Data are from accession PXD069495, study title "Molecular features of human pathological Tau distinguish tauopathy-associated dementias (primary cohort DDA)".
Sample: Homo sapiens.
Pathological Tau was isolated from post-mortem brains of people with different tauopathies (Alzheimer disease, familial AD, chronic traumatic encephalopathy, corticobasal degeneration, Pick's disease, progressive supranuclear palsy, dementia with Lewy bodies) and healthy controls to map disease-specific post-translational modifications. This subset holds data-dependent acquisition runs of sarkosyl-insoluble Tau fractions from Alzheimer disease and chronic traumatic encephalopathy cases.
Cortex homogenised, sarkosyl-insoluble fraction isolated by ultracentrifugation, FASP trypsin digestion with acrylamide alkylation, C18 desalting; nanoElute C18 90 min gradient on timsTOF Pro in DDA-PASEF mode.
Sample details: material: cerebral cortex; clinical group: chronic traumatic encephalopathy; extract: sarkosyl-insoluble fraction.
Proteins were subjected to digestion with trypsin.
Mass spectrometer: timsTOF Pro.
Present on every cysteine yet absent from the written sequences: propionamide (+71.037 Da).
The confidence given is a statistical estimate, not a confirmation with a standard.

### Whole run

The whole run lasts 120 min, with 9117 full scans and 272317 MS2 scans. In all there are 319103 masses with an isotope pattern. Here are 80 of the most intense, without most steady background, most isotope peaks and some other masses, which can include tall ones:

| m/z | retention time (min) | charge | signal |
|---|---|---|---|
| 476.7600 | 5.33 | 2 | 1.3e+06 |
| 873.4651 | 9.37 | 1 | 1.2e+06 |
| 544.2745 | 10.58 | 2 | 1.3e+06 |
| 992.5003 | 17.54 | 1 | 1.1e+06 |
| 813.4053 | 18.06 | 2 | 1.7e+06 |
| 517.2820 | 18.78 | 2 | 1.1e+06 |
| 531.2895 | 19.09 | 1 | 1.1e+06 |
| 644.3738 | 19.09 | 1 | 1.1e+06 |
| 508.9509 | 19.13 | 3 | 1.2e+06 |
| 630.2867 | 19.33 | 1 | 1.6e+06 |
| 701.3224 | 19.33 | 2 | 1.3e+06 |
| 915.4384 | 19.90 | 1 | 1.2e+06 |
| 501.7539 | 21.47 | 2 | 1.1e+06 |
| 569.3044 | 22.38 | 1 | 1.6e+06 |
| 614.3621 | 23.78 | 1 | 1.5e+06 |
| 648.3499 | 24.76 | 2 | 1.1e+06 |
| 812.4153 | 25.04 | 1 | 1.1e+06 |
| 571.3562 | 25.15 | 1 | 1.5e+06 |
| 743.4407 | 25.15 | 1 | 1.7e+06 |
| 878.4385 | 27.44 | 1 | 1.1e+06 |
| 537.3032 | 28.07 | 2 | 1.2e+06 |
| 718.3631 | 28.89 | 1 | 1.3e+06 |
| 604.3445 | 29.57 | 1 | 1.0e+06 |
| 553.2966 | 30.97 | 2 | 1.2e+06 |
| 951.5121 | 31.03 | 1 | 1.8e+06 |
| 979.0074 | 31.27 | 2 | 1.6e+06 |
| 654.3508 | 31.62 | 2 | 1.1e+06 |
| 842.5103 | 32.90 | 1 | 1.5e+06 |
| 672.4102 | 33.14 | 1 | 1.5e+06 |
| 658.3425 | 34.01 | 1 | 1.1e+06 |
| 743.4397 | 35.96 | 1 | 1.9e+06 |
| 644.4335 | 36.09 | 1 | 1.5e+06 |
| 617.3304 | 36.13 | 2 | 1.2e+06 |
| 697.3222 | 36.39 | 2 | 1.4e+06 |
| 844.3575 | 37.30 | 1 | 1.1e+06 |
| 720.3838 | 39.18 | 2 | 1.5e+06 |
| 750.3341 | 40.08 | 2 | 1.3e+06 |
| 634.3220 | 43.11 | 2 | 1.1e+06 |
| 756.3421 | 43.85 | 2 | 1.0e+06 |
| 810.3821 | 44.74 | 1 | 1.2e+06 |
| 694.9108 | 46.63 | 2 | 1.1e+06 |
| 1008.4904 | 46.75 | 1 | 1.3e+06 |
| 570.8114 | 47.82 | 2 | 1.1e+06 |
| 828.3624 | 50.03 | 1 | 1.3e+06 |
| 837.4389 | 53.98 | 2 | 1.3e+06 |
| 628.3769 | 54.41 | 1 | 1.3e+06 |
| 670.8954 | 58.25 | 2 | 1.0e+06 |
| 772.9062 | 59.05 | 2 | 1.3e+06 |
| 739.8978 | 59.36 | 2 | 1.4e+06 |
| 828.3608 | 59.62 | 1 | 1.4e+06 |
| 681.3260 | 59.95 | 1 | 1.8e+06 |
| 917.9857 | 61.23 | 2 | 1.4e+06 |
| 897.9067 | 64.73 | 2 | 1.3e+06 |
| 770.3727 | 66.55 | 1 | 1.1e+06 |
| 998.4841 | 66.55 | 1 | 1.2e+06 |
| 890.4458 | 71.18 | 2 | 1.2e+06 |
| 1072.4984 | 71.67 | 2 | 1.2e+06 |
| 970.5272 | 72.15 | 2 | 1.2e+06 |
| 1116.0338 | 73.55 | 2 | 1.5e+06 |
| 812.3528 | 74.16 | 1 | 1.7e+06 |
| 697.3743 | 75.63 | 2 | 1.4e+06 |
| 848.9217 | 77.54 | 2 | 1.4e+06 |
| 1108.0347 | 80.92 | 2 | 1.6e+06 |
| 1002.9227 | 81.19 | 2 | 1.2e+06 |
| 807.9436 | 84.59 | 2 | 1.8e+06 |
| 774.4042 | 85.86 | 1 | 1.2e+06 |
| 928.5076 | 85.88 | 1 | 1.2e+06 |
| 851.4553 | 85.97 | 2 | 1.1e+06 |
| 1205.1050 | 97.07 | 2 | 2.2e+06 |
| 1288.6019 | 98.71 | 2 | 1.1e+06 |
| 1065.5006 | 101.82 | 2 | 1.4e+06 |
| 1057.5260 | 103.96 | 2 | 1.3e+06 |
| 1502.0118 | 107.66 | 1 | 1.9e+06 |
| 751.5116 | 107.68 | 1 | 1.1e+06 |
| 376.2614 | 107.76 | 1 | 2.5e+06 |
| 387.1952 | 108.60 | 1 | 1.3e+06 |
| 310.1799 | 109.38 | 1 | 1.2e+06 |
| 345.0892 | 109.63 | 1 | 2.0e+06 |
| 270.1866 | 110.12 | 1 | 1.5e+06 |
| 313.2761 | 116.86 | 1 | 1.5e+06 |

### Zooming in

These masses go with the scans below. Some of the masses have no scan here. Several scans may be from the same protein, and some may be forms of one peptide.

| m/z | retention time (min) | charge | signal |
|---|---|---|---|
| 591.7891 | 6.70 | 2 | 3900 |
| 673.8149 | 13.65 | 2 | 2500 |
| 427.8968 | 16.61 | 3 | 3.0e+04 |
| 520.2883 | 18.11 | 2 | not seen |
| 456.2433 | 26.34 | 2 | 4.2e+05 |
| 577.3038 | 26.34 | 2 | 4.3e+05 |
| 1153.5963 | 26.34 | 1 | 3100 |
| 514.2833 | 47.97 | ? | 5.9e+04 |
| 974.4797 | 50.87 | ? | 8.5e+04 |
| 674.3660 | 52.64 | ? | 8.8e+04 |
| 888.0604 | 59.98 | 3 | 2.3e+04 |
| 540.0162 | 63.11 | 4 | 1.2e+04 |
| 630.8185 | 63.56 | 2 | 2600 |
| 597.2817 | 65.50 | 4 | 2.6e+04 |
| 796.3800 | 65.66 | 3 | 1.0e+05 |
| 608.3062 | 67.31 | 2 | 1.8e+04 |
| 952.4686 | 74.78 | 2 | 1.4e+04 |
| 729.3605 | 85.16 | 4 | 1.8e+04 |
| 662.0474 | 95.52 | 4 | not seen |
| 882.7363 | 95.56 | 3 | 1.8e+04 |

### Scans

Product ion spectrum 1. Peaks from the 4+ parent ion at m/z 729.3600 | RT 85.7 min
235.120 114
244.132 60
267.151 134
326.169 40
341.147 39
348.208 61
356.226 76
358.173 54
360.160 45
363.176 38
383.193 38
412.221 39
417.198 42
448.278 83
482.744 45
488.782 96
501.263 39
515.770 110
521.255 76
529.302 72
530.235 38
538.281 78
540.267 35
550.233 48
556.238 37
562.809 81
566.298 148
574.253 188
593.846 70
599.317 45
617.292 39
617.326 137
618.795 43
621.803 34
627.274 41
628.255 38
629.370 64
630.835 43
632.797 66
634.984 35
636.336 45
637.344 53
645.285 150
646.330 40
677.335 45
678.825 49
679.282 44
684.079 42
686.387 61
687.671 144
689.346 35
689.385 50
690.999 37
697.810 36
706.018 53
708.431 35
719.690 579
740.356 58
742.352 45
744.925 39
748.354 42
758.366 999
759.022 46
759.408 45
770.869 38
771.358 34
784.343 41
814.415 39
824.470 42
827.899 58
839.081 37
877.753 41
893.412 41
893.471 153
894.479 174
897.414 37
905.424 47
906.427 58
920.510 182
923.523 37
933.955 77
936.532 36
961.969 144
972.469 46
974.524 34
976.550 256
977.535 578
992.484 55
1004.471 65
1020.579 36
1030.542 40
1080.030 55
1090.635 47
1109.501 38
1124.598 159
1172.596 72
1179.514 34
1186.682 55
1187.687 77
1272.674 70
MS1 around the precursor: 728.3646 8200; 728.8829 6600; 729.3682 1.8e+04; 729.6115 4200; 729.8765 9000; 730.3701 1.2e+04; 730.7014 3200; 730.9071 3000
Peptide candidates:
#1 LATDKNDPHLCDFIETHYLNEQVK | fairly confident, 90%
Protein: Ferritin heavy chain (FTH1, P02794)
Fragment assignments: y5 617.326, y7 893.471, y8 1030.542, y8^2 515.770, y9^2 566.298, y14^2 905.424, y15^2 961.969, y17^3 719.690, b5 529.302, b7 758.366, b9 992.484, b12^2 697.810, b13^2 771.358, b14^2 827.899, y5-H2O 599.317, y10-H2O^2 621.803, b4-H2O 383.193, b7-H2O 740.356, b16-H2O^2 933.955, internal DKN 358.173, internal LCDF 550.233, internal PHLCDF 784.343, y7 iso1 894.479
Looks chimeric with: SVFFGPDFITVTK (2+, m/z 729.39): y4 448.278, y6 708.431, b8 897.414, y8 920.510, y9 977.535, y10 1124.598

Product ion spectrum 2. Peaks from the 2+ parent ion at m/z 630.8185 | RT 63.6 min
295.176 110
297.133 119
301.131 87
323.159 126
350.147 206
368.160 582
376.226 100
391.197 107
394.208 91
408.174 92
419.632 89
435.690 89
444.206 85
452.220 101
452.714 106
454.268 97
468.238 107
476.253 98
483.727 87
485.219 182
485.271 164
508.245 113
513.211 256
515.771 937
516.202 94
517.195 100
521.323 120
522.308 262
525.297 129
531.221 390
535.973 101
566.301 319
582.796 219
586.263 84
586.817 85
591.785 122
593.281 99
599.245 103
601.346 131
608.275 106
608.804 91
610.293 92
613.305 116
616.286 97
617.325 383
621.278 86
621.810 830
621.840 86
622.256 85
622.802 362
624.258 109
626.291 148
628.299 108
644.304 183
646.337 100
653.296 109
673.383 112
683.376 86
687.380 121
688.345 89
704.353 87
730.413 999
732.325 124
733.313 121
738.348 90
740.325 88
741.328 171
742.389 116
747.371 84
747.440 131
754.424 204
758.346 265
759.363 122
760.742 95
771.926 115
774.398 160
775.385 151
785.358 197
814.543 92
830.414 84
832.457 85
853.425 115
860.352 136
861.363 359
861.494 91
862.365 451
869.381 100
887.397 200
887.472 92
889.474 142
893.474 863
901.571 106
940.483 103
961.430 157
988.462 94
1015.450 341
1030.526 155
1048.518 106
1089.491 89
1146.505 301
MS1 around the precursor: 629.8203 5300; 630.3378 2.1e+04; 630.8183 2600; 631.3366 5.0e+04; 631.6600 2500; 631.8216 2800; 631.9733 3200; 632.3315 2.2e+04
Compared with scan 1, the neutral mass is about 1653.79 Da lighter. Recurring here: that scan's y5, y7, y8, y8^2 and y9^2.
Peptide candidates:
#1 ETHYLNEQVK | confident, 99%
Protein: Ferritin heavy chain (FTH1, P02794)
Fragment assignments: y5 617.325, y6 730.413, y7 893.474, y8 1030.526, y8^2 515.771, y9^2 566.301, b3 368.160, b4 531.221, b5 644.304, b6 758.346, b7 887.397, b7^2 444.206, b8 1015.450, y4-H2O 485.271, b3-H2O 350.147, b4-H2O 513.211, b5-H2O 626.291, b6-H2O 740.325, b6-NH3 741.328, b7-H2O 869.381, b7-NH3^2 435.690, precursor-H2O^2 621.810, internal HY 301.131, internal YLN 391.197

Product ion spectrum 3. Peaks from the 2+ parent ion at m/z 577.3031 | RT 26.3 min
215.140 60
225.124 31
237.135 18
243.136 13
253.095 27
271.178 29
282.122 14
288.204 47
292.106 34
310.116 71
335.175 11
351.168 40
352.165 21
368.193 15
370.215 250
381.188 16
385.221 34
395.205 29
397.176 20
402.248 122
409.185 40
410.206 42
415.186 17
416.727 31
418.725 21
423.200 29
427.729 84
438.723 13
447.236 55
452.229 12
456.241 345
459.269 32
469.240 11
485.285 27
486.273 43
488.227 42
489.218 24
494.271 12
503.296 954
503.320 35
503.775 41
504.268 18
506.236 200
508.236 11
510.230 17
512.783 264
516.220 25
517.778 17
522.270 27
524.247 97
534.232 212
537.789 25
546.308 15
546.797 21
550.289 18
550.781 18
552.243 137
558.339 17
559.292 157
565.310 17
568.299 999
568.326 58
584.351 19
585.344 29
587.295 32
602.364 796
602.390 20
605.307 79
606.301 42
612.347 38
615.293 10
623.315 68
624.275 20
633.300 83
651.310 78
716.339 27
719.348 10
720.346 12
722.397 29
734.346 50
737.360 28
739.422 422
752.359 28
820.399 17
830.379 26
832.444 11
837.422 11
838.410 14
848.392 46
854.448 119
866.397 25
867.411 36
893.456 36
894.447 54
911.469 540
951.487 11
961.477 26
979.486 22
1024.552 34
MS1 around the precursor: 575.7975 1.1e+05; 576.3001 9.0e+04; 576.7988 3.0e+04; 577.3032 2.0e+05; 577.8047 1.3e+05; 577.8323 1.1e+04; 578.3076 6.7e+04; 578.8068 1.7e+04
Peptide candidates:
#1 ELGDHVTNLR | confident, 99%
Protein: Ferritin heavy chain (FTH1, P02794)
Fragment assignments: y2 288.204, y3 402.248, y4 503.296, y5 602.364, y6 739.422, y6^2 370.215, y7 854.448, y7^2 427.729, y8 911.469, y8^2 456.241, y9 1024.552, y9^2 512.783, b2 243.136, b4 415.186, b5 552.243, b6 651.310, b7 752.359, b8 866.397, b9 979.486, y2-NH3 271.178, y3-NH3 385.221, y4-H2O 485.285, y4-NH3 486.273, y5-H2O 584.351, y5-NH3 585.344, y6-NH3 722.397, y7-NH3 837.422, y7-H2O^2 418.725, y8-H2O 893.456, y8-NH3 894.447, y8-H2O^2 447.236, y9-H2O^2 503.775, y9-NH3^2 504.268, b2-H2O 225.124, b4-H2O 397.176, b5-H2O 534.232, b6-H2O 633.300, b7-H2O 734.346, b8-H2O 848.392, b9-H2O 961.477, a2 215.140, a5 524.247, a6 623.315, a8 838.410, a9 951.487, precursor-H2O^2 568.299, internal HV 237.135, internal DH 253.095, internal GDH 310.116, internal DHV 352.165, internal GDHV 409.185, internal LGDH 423.200, internal HVTN 452.229

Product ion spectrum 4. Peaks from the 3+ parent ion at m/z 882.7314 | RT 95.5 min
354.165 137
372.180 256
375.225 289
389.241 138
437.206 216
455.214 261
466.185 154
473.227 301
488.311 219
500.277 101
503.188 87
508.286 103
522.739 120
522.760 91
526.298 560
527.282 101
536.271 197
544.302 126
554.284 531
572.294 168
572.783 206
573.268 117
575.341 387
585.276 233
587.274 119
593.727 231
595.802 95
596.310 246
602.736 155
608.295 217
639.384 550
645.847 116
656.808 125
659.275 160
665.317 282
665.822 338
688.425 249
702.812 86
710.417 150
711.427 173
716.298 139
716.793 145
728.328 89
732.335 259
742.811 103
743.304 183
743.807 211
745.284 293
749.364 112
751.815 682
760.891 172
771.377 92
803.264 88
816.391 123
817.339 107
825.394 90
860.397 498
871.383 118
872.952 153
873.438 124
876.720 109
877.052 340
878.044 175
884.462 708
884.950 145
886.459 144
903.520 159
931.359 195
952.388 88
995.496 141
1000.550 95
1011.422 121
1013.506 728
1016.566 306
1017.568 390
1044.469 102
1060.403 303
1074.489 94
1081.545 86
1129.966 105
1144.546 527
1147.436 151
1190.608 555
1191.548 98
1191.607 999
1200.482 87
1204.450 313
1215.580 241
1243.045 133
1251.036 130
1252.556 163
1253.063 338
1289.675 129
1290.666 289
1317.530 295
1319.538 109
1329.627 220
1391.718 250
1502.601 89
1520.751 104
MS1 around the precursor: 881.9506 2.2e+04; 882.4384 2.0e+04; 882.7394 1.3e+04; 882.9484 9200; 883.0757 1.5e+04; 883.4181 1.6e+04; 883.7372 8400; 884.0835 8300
Peptide candidates:
#1 KPDCDDWESGLNAMECALHLEK | confident, 99%
Protein: Ferritin heavy chain (FTH1, P02794)
Fragment assignments: y3 389.241, y4 526.298, y5 639.384, y6 710.417, y7 884.462, y8 1013.506, y9 1144.546, y9^2 572.783, y10 1215.580, y10^2 608.295, y11 1329.627, y11^2 665.317, b6 745.284, b7 931.359, b7^2 466.185, b8 1060.403, b9 1147.436, b10 1204.450, b10^2 602.736, b11 1317.530, b11^2 659.275, b12^2 716.298, b13 1502.601, b13^2 751.815, b14^2 817.339, y4-H2O 508.286, y8-H2O 995.496, y11-NH3^2 656.808, y21-NH3^2 1251.036, b10-H2O^2 593.727, b13-H2O^2 742.811, b13-NH3^2 743.304, precursor-H2O^3 876.720, precursor-NH3^3 877.052, internal PDCDDW 803.264, y11^2 iso1 665.822, b12^2 iso1 716.793, b13-NH3^2 iso1 743.807
Looks chimeric with: ELETVCNDVLSLLDK (2+, m/z 881.45): y3 375.225, b4 473.227, y4 488.311, b5 572.294, y5 575.341, y6 688.425, y9 1016.566, y10 1190.608, y11 1289.675

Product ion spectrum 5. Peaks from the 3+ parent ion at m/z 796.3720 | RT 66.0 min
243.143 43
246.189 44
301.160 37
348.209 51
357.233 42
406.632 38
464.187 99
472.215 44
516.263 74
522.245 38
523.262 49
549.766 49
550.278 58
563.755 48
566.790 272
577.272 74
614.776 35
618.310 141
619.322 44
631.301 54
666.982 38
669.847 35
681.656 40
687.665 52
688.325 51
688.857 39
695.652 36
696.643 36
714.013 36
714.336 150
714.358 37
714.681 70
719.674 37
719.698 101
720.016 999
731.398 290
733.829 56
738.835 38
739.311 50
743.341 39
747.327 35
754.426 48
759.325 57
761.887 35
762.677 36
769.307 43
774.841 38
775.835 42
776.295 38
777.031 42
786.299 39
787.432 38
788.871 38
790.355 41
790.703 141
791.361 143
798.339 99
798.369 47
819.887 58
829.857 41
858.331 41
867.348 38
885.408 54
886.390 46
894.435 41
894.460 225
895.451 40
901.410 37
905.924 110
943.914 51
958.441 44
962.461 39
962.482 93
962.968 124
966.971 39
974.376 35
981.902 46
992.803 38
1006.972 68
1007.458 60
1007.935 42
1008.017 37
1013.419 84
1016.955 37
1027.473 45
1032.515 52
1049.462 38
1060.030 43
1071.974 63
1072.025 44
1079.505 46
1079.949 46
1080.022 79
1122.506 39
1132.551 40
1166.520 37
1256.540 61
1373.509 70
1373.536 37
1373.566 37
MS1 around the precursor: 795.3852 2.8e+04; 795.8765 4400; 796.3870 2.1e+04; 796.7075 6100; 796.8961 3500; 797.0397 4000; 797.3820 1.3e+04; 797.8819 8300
Peptide candidates:
#1 NDPHLCDFIETHYLN[+0.9840]EQVK | tentative, 60%
#2 NDPHLCDFIETHYLNEQ[+0.9840]VK | doubtful, 30%
Protein: Ferritin heavy chain (FTH1, P02794)
Fragment assignments under the best match: y5 618.310, y6 731.398, y7 894.460, y8^2 516.263, y9 1132.551, y9^2 566.790, y10^2 631.301, y14^2 905.924, y15^2 962.461, y16^3 687.665, y17^2 1079.505, y17^3 720.016, b4 464.187, b5 577.272, b8 1013.419, b9^2 563.755, b12^2 747.327, b14^2 885.408, y4-H2O^2 243.143, y6-NH3 714.358, precursor-H2O^3 790.355, precursor-NH3^3 790.703

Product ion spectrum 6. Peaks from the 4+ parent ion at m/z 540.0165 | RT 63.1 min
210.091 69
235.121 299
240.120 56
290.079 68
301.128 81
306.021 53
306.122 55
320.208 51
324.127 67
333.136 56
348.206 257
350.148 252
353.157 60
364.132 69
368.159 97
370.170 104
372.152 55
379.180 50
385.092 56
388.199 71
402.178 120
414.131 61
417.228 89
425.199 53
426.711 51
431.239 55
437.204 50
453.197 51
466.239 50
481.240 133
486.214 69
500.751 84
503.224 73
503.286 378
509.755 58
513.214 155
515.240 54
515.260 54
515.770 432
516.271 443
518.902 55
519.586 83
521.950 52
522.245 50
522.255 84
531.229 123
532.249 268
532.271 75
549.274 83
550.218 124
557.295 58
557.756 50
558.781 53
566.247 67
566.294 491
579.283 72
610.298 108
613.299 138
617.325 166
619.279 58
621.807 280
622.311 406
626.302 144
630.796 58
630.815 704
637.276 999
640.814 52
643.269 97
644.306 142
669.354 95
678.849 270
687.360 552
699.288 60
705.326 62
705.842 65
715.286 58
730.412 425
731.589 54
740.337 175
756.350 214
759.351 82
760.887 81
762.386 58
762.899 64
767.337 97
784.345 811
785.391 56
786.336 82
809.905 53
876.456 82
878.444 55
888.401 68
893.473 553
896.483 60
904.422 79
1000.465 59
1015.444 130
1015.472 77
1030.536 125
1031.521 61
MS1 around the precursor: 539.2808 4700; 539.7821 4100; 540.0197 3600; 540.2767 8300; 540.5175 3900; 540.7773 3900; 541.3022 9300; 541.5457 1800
Against scan 1, the neutral mass is about 757.37 Da lighter. Recurring here: scan 1's y5, y7, y8, y8^2 and y9^2.
Peptide candidates:
#1 PHLCDFIETHYLNEQVK | confident, 99%
Protein: Ferritin heavy chain (FTH1, P02794)
Fragment assignments: y4 503.286, y5 617.325, y6 730.412, y7 893.473, y8 1030.536, y8^2 515.770, y9^2 566.294, y10^2 630.815, y11^2 687.360, y12^2 760.887, b2 235.121, b3 348.206, b4 522.245, b5 637.276, b6 784.345, y7-NH3 876.456, y9-H2O^2 557.295, y10-H2O^2 621.807, y10-NH3^2 622.311, y11-NH3^2 678.849, b11-H2O^2 705.326, a3 320.208, a6 756.350, internal CD 290.079, internal HY 301.128, internal ETH-H2O 350.148, internal ETH 368.159, internal NEQ 372.152, internal THY 402.178, internal HLC 425.199, internal IETH 481.240, internal THYL 515.260, y8^2 iso1 516.271

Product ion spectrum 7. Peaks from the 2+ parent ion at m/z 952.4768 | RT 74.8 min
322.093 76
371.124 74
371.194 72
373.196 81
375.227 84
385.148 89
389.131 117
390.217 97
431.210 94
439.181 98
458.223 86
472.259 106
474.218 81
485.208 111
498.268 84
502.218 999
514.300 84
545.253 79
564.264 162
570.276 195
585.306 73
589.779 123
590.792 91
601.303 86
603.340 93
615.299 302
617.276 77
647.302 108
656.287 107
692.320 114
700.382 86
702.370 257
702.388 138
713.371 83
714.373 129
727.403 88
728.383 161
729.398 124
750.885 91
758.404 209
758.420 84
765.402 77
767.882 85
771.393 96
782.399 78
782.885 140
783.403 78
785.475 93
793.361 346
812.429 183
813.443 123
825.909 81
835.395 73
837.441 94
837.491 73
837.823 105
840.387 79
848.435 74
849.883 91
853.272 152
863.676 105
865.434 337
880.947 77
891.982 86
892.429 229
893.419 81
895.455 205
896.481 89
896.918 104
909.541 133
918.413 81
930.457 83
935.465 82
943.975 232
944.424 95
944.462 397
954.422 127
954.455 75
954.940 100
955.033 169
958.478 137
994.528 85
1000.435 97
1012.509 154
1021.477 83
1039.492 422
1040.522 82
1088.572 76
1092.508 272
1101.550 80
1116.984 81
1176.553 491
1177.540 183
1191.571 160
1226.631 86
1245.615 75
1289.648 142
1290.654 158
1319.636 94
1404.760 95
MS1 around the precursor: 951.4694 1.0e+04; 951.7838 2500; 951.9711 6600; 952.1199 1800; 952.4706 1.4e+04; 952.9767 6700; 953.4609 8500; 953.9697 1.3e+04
Peptide candidates:
#1 DGSELILHFVTQCNTR | confident, 99%
Protein: Ubiquinone biosynthesis protein COQ9, mitochondrial (COQ9, O75208)
Fragment assignments: y3 390.217, y4 564.264, y5 692.320, y6 793.361, y7 892.429, y8 1039.492, y9 1176.553, y10 1289.648, y12^2 758.404, b4 389.131, b5 502.218, b6 615.299, b7 728.383, b8 865.434, b9 1012.509, y8-H2O 1021.477, b4-H2O 371.124, a5 474.218, a8 837.441, precursor-NH3^2 943.975, y10 iso1 1290.654

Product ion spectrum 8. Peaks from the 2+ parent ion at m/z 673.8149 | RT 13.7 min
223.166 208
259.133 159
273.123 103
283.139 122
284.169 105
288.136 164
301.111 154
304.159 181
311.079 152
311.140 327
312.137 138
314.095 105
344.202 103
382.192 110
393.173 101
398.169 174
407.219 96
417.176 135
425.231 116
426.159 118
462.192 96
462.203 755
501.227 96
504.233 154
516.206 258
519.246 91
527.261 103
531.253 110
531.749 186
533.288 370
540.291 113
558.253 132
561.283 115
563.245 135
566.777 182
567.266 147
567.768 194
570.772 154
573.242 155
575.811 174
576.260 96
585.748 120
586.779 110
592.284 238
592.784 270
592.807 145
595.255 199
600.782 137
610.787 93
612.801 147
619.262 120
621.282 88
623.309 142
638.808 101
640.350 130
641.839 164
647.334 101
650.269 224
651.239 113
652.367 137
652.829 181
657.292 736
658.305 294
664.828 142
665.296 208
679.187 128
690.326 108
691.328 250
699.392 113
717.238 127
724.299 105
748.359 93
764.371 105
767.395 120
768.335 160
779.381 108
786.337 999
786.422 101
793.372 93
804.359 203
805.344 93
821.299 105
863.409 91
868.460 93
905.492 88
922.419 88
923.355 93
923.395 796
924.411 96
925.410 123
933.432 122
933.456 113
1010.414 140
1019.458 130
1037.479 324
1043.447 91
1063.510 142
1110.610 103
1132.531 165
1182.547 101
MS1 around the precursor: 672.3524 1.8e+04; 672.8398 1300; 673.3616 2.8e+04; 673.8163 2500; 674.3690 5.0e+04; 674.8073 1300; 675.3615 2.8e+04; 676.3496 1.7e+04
Peptide candidates:
#1 YFLHQ[+0.9840]SHEER | confident, 99%
Protein: Ferritin heavy chain (FTH1, P02794)
Fragment assignments: y2 304.159, y5 657.292, y6 786.337, y7 923.395, y7^2 462.203, y9^2 592.284, b2 311.140, b4 561.283, b5 690.326, b8 1043.447, y6-H2O 768.335, y8-NH3 1019.458, a2 283.139, a4 533.288, precursor-NH3^2 665.296, internal FLHQ[+0.9840] 527.261, y9^2 iso1 592.784

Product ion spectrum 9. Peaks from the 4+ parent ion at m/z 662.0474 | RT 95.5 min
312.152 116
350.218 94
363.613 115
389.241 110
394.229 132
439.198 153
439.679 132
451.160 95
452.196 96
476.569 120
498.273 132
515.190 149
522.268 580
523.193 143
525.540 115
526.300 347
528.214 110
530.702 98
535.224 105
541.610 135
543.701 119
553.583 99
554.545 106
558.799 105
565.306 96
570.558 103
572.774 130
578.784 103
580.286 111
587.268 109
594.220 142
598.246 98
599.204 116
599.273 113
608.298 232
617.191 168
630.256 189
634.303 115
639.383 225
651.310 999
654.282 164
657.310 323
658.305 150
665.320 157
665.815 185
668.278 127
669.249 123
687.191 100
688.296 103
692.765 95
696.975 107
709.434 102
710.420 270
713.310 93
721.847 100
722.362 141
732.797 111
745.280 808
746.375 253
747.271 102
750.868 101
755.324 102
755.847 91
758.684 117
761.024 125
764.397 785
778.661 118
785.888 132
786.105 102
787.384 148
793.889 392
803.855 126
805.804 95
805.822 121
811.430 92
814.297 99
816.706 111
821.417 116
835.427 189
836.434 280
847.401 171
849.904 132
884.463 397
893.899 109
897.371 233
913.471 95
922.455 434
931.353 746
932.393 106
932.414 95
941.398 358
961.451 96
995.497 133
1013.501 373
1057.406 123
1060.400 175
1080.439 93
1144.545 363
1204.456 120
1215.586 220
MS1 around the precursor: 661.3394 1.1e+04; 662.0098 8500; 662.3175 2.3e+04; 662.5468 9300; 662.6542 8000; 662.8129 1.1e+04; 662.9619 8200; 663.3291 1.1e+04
Peptide candidates:
#1 KPDCDDW[+15.9949]ESGLN[-17.0265]AMECALHLEK | doubtful, 30%
#2 KPDCDDWESGLN[-17.0265]AM[+15.9949]ECALHLEK | doubtful, 10%
Protein: Ferritin heavy chain (FTH1, P02794), if the peptide is right
Fragment assignments under the best match: y3 389.241, y4 526.300, y5 639.383, y6 710.420, y7 884.463, y8 1013.501, y9 1144.545, y9^2 572.774, y10 1215.586, y10^2 608.298, y15^2 849.904, y16^3 634.303, b5 630.256, b6 745.280, y8-H2O 995.497, internal PDCDD 617.191

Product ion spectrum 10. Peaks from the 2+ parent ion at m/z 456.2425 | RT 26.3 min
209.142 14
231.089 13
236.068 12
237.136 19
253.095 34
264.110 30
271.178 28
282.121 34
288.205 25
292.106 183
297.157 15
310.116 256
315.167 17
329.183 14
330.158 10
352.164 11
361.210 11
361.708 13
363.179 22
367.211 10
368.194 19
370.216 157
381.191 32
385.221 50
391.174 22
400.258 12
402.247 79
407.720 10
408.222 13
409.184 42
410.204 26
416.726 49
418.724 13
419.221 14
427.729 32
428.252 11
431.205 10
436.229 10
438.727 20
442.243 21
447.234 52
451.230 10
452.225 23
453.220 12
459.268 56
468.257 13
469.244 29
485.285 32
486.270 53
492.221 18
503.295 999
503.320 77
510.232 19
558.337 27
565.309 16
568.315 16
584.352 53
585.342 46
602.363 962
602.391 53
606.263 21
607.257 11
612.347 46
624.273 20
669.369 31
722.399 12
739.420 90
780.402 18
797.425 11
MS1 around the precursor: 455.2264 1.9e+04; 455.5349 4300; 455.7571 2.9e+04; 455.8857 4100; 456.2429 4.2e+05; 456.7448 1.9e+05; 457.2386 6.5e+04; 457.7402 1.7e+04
Relative to scan 3, this peptide measures about 242.12 Da lighter. The two peak together, so the shorter may have broken off the longer in the ion source. Shared peaks include that scan's y2, y3, y4, y5, y6, y6^2 and y7^2. Shifted by that mass: that scan's b5 to 310.116 (b3 here), b6 to 409.184 (b4 here), b7 to 510.232 (b5 here), b8 to 624.273 (b6 here).
Peptide candidates:
#1 GDHVTNLR | confident, 99%
Protein: Ferritin heavy chain (FTH1, P02794)
Fragment assignments: y2 288.205, y3 402.247, y4 503.295, y5 602.363, y6 739.420, y6^2 370.216, y7^2 427.729, b3 310.116, b4 409.184, b5 510.232, b6 624.273, y2-NH3 271.178, y3-NH3 385.221, y4-H2O 485.285, y4-NH3 486.270, y5-H2O 584.352, y5-NH3 585.342, y6-NH3 722.399, y6-H2O^2 361.210, y7-H2O^2 418.724, b3-H2O 292.106, b4-H2O 391.174, b5-H2O 492.221, b6-H2O 606.263, a3 282.121, a4 381.191, precursor-H2O^2 447.234, internal HV-CO 209.142, internal HV 237.136, internal DH 253.095, internal VTN-H2O 297.157, internal VTN 315.167, internal TNL 329.183, internal DHV 352.164, internal VTNL 428.252, internal HVTN 452.225

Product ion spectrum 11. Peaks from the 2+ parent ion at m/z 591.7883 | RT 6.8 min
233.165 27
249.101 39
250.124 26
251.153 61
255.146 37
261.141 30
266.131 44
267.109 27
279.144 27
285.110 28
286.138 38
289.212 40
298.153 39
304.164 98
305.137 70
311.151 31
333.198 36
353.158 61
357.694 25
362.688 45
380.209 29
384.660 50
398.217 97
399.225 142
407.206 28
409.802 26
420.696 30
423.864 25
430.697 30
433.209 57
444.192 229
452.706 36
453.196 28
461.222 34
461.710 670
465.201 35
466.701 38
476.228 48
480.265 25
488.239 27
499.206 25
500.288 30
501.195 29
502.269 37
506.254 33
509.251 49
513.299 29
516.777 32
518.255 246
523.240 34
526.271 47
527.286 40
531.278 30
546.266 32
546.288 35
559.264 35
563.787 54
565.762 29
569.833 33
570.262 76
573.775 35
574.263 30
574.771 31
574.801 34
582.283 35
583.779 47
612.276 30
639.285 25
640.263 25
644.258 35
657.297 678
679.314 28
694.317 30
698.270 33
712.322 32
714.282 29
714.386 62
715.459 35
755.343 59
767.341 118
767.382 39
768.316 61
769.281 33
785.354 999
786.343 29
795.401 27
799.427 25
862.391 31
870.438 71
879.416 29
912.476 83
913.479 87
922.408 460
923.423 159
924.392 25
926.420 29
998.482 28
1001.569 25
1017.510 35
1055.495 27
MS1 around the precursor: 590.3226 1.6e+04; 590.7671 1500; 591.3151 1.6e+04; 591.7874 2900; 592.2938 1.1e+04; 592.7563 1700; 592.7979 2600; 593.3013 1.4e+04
Relative to scan 8, the neutral mass is about 164.05 Da lighter. The peaks in common include that scan's y2 and y5. Shifted by that mass: scan 8's b5 to 526.271 (b4 here).
Peptide candidates:
#1 FLHQSHEER | confident, 99%
Protein: Ferritin heavy chain (FTH1, P02794)
Fragment assignments: y2 304.164, y3 433.209, y4 570.262, y5 657.297, y6 785.354, y7 922.408, y7^2 461.710, y8^2 518.255, b3 398.217, b4 526.271, b7 879.416, y5-H2O 639.285, y5-NH3 640.263, y6-H2O 767.341, y6-NH3 768.316, y6-NH3^2 384.660, y7-H2O^2 452.706, y7-NH3^2 453.196, b3-H2O 380.209, b4-NH3 509.251, b5-H2O^2 298.153, b7-NH3 862.391, a2 233.165, internal HE-H2O 249.101, internal LH 251.153, internal HE 267.109, internal HQS 353.158

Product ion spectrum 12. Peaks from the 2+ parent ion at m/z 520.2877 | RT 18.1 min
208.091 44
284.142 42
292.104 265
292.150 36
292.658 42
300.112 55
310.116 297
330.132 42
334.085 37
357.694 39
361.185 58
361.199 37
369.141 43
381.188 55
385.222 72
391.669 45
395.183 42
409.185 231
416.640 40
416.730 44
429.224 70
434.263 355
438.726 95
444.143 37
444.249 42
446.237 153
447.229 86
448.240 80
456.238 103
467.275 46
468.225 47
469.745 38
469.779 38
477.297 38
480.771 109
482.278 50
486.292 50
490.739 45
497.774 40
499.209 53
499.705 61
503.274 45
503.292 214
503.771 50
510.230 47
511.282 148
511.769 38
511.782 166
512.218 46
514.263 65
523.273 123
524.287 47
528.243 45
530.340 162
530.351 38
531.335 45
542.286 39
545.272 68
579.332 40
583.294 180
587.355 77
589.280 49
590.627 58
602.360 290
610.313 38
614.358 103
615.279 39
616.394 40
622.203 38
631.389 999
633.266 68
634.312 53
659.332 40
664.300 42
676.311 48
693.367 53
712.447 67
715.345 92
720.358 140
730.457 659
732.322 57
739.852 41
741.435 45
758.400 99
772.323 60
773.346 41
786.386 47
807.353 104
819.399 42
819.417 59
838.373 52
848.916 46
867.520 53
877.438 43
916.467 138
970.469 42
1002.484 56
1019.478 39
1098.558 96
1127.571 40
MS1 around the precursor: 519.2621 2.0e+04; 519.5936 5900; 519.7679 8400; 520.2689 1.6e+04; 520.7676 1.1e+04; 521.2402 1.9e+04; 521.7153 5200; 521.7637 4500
Compared with scan 10, the neutral mass is about 128.09 Da heavier. Recurring here: scan 10's b3, b4 and b5. Moved by the same mass, divided by the ion's charge: scan 10's y3 to 530.340 (y4 here), y4 to 631.389 (y5 here), y5 to 730.457 (y6 here), y6 to 867.520 (y7 here), y6^2 to 434.263 (y7^2 here).
Peptide candidates:
#1 GDHVTNLRK | confident, 99%
Protein: Ferritin heavy chain (FTH1, P02794)
Fragment assignments: y4 530.340, y5 631.389, y6 730.457, y7 867.520, y7^2 434.263, b3 310.116, b4 409.185, b5 510.230, b8^2 447.229, y5-NH3 614.358, y6-H2O 712.447, b3-H2O 292.104, b8-NH3^2 438.726, a4 381.188, precursor-H2O^2 511.282, precursor-NH3^2 511.769, precursor-H2O^2 iso1 511.782

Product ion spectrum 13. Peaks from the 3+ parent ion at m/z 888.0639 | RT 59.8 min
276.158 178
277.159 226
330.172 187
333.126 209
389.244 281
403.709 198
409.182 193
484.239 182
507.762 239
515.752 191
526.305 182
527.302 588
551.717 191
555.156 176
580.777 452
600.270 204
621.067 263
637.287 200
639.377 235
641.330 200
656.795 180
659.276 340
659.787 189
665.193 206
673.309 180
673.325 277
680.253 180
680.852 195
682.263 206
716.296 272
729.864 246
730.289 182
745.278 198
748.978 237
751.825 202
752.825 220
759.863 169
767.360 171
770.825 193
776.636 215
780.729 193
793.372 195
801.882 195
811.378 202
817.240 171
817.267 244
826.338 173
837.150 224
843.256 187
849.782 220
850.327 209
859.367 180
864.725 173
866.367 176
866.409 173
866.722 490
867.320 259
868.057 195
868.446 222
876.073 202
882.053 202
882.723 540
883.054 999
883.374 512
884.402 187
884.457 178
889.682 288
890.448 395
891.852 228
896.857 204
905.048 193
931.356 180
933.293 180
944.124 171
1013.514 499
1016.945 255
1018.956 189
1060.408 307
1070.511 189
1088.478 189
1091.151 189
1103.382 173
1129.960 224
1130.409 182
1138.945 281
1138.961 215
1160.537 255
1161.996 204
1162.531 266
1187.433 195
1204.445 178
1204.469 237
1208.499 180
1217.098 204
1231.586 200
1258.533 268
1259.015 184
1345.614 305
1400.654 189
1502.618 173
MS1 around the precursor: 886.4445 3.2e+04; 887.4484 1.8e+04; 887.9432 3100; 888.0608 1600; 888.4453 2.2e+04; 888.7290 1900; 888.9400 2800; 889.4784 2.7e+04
Relative to scan 4, this peptide measures about 16.00 Da heavier. The peaks in common include scan 4's b12^2, b13, b13^2, y3, y4, y5, y7 and y8. Shifted by that mass, divided by the ion's charge: that scan's y9 to 1160.537, y9^2 to 580.777, y10 to 1231.586, y11 to 1345.614, y11^2 to 673.309.
Peptide candidates:
#1 KPDCDDWESGLNAM[+15.9949]ECALHLEK | confident, 99%
Protein: Ferritin heavy chain (FTH1, P02794)
Fragment assignments: y2 276.158, y3 389.244, y4 526.305, y5 639.377, y7 884.457, y8 1013.514, y9 1160.537, y9^2 580.777, y10 1231.586, y11 1345.614, y11^2 673.309, y12^2 729.864, y14^2 801.882, y15^2 866.409, y17^2 1016.945, b6 745.278, b7 931.356, b8 1060.408, b10 1204.469, b11^2 659.276, b12^2 716.296, b13 1502.618, b13^2 751.825, b21^2 1258.533, y14-NH3^2 793.372, y21-NH3^2 1259.015, b9-NH3 1130.409, b10-NH3 1187.433, precursor-CH4SO^3 866.722, precursor-H2O^3 882.053, internal NAM[+15.9949] 333.126

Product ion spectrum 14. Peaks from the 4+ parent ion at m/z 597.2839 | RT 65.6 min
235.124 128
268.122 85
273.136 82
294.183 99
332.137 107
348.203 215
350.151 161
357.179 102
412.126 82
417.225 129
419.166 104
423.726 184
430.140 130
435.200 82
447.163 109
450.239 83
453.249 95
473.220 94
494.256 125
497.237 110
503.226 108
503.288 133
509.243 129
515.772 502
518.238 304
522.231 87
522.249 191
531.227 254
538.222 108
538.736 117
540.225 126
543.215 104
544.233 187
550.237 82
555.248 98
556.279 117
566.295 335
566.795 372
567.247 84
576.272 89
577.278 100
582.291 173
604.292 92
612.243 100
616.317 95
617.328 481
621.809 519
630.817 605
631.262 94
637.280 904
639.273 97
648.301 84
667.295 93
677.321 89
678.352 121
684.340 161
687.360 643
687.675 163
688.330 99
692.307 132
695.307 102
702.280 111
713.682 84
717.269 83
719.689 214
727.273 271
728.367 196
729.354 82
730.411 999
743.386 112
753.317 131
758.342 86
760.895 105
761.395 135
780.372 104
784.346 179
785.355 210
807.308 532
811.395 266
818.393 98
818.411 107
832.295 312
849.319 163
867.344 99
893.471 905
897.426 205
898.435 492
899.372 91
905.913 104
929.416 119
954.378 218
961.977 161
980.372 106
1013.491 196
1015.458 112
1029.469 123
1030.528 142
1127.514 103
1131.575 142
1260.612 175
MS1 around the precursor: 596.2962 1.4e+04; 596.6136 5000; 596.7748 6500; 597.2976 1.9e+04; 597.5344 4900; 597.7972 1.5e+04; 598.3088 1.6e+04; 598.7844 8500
Relative to scan 6, the neutral mass is about 229.07 Da heavier. Recurring here: that scan's y6, y7, y8, y8^2, y9^2, y10^2, y11^2 and y12^2. Moved by the same mass: that scan's b3 to 577.278 (b5 here).
Peptide candidates:
#1 NDPHLCDFIETHYLNEQVK | confident, 99%
Protein: Ferritin heavy chain (FTH1, P02794)
Fragment assignments: y4 503.288, y5 617.328, y6 730.411, y7 893.471, y8 1030.528, y8^2 515.772, y9 1131.575, y9^2 566.295, y10 1260.612, y10^2 630.817, y11^2 687.360, y12^2 760.895, y13^2 818.411, y15^2 961.977, y17^3 719.689, b5 577.278, y8-NH3 1013.491, y10-H2O^2 621.809, y11-H2O^2 678.352, b4-NH3 447.163, b7-NH3 849.319, b9-NH3^2 555.248, internal PHL 348.203, internal LNE 357.179, internal PHLC 522.249, internal HLCD 540.225, internal LCDF 550.237, internal PHLCD 637.280, internal PHLCDF 784.346, y9^2 iso1 566.795, y12^2 iso1 761.395

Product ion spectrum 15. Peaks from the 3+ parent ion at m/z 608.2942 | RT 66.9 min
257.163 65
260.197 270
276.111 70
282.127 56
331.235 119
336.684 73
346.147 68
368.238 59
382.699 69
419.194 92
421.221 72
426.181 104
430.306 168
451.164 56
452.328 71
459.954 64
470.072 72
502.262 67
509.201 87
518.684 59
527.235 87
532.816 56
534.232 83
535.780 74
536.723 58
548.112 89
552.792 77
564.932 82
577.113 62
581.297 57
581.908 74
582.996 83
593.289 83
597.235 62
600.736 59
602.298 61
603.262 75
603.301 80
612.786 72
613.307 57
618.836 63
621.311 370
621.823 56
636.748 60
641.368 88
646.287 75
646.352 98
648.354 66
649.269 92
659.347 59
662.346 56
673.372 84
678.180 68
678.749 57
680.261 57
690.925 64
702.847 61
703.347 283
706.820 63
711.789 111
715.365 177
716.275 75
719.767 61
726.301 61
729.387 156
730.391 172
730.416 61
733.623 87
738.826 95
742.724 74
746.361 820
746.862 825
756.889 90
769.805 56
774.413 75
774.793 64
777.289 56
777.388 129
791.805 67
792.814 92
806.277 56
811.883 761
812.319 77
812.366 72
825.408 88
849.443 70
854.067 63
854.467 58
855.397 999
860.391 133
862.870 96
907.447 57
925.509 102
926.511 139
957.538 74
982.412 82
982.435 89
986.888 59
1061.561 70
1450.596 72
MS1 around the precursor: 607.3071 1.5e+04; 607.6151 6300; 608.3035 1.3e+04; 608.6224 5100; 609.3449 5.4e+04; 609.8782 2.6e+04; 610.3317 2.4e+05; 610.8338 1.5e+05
Peptide candidates:
#1 LSMSYYFDRDDVALK | confident, 99%
Protein: Ferritin heavy chain (FTH1, P02794)
Fragment assignments: y2 260.197, y3 331.235, y4 430.306, y10^2 621.311, y11^2 702.847, y12^2 746.361, y13^2 811.883, y14^2 855.397, b4 419.194, precursor-H2O^3 602.298, internal FDRD 534.232, y12^2 iso1 746.862

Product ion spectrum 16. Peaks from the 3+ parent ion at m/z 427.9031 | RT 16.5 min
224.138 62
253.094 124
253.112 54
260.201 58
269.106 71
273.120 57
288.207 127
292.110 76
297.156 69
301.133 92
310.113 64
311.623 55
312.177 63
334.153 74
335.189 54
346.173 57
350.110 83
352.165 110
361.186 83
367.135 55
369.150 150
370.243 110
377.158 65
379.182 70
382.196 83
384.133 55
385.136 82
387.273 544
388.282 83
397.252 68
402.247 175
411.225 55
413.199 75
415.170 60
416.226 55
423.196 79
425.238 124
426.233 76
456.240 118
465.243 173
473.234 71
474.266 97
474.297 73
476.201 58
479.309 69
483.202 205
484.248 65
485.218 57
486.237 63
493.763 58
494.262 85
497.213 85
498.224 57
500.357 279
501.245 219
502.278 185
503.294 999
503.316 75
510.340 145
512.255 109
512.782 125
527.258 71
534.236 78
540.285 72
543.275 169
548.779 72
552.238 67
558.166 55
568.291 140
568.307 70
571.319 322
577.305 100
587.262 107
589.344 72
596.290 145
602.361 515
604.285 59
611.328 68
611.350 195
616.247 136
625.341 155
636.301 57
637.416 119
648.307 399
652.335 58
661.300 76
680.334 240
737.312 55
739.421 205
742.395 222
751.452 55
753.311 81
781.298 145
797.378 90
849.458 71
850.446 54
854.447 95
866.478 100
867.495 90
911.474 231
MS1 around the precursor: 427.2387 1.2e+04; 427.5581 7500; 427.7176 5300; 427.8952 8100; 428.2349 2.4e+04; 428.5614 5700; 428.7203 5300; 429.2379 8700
Against scan 3, the neutral mass is about 128.10 Da heavier. Shared peaks include scan 3's y3, y4, y5, y6, y7, y8, y8^2 and y9^2. Shifted by that mass: that scan's b4 to 543.275 (b5 here), b5 to 680.334 (b6 here).
Peptide candidates:
#1 KELGDHVTNLR | confident, 99%
Protein: Ferritin heavy chain (FTH1, P02794)
Fragment assignments: y2 288.207, y3 402.247, y4 503.294, y5 602.361, y6 739.421, y7 854.447, y8 911.474, y8^2 456.240, y9^2 512.782, y10^2 577.305, b5 543.275, b6 680.334, y10-H2O^2 568.291, b4-NH3 411.225, internal GDH 310.113, internal LGDH 423.196

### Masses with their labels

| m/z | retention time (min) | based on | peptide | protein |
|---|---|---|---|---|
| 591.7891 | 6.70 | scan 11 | FLHQSHEER | FTH1 |
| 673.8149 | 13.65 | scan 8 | YFLHQ[+0.9840]SHEER | FTH1 |
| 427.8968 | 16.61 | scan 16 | KELGDHVTNLR | FTH1 |
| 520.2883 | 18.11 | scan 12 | GDHVTNLRK | FTH1 |
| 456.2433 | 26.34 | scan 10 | GDHVTNLR | FTH1 |
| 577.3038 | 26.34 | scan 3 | ELGDHVTNLR | FTH1 |
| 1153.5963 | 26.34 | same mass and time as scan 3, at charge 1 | ELGDHVTNLR | FTH1 |
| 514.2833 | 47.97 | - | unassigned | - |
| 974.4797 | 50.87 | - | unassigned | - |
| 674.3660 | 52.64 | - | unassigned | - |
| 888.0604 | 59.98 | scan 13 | KPDCDDWESGLNAM[+15.9949]ECALHLEK | FTH1 |
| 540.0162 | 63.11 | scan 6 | PHLCDFIETHYLNEQVK | FTH1 |
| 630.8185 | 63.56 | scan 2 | ETHYLNEQVK | FTH1 |
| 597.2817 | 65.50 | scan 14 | NDPHLCDFIETHYLNEQVK | FTH1 |
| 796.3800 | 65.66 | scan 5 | NDPHLCDFIETHYLN[+0.9840]EQVK (site uncertain) | FTH1 |
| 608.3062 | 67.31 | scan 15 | LSMSYYFDRDDVALK | FTH1 |
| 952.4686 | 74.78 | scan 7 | DGSELILHFVTQCNTR | COQ9 |
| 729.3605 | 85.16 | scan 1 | LATDKNDPHLCDFIETHYLNEQVK | FTH1 |
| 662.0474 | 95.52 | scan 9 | KPDCDDW[+15.9949]ESGLN[-17.0265]AMECALHLEK (only a guess) | FTH1, if the peptide is right |
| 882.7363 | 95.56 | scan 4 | KPDCDDWESGLNAMECALHLEK | FTH1 |

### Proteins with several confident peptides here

- Scans 1, 2, 3, 4, 5, 6, 8, 10, 11, 12, 13, 14, 15 and 16: 12 peptides of Ferritin heavy chain (FTH1, P02794). These scans cover residues 36-50, 55-64, 88-109, 121-144 and 147-158 of its 183 residues. Scan 9 may belong here too.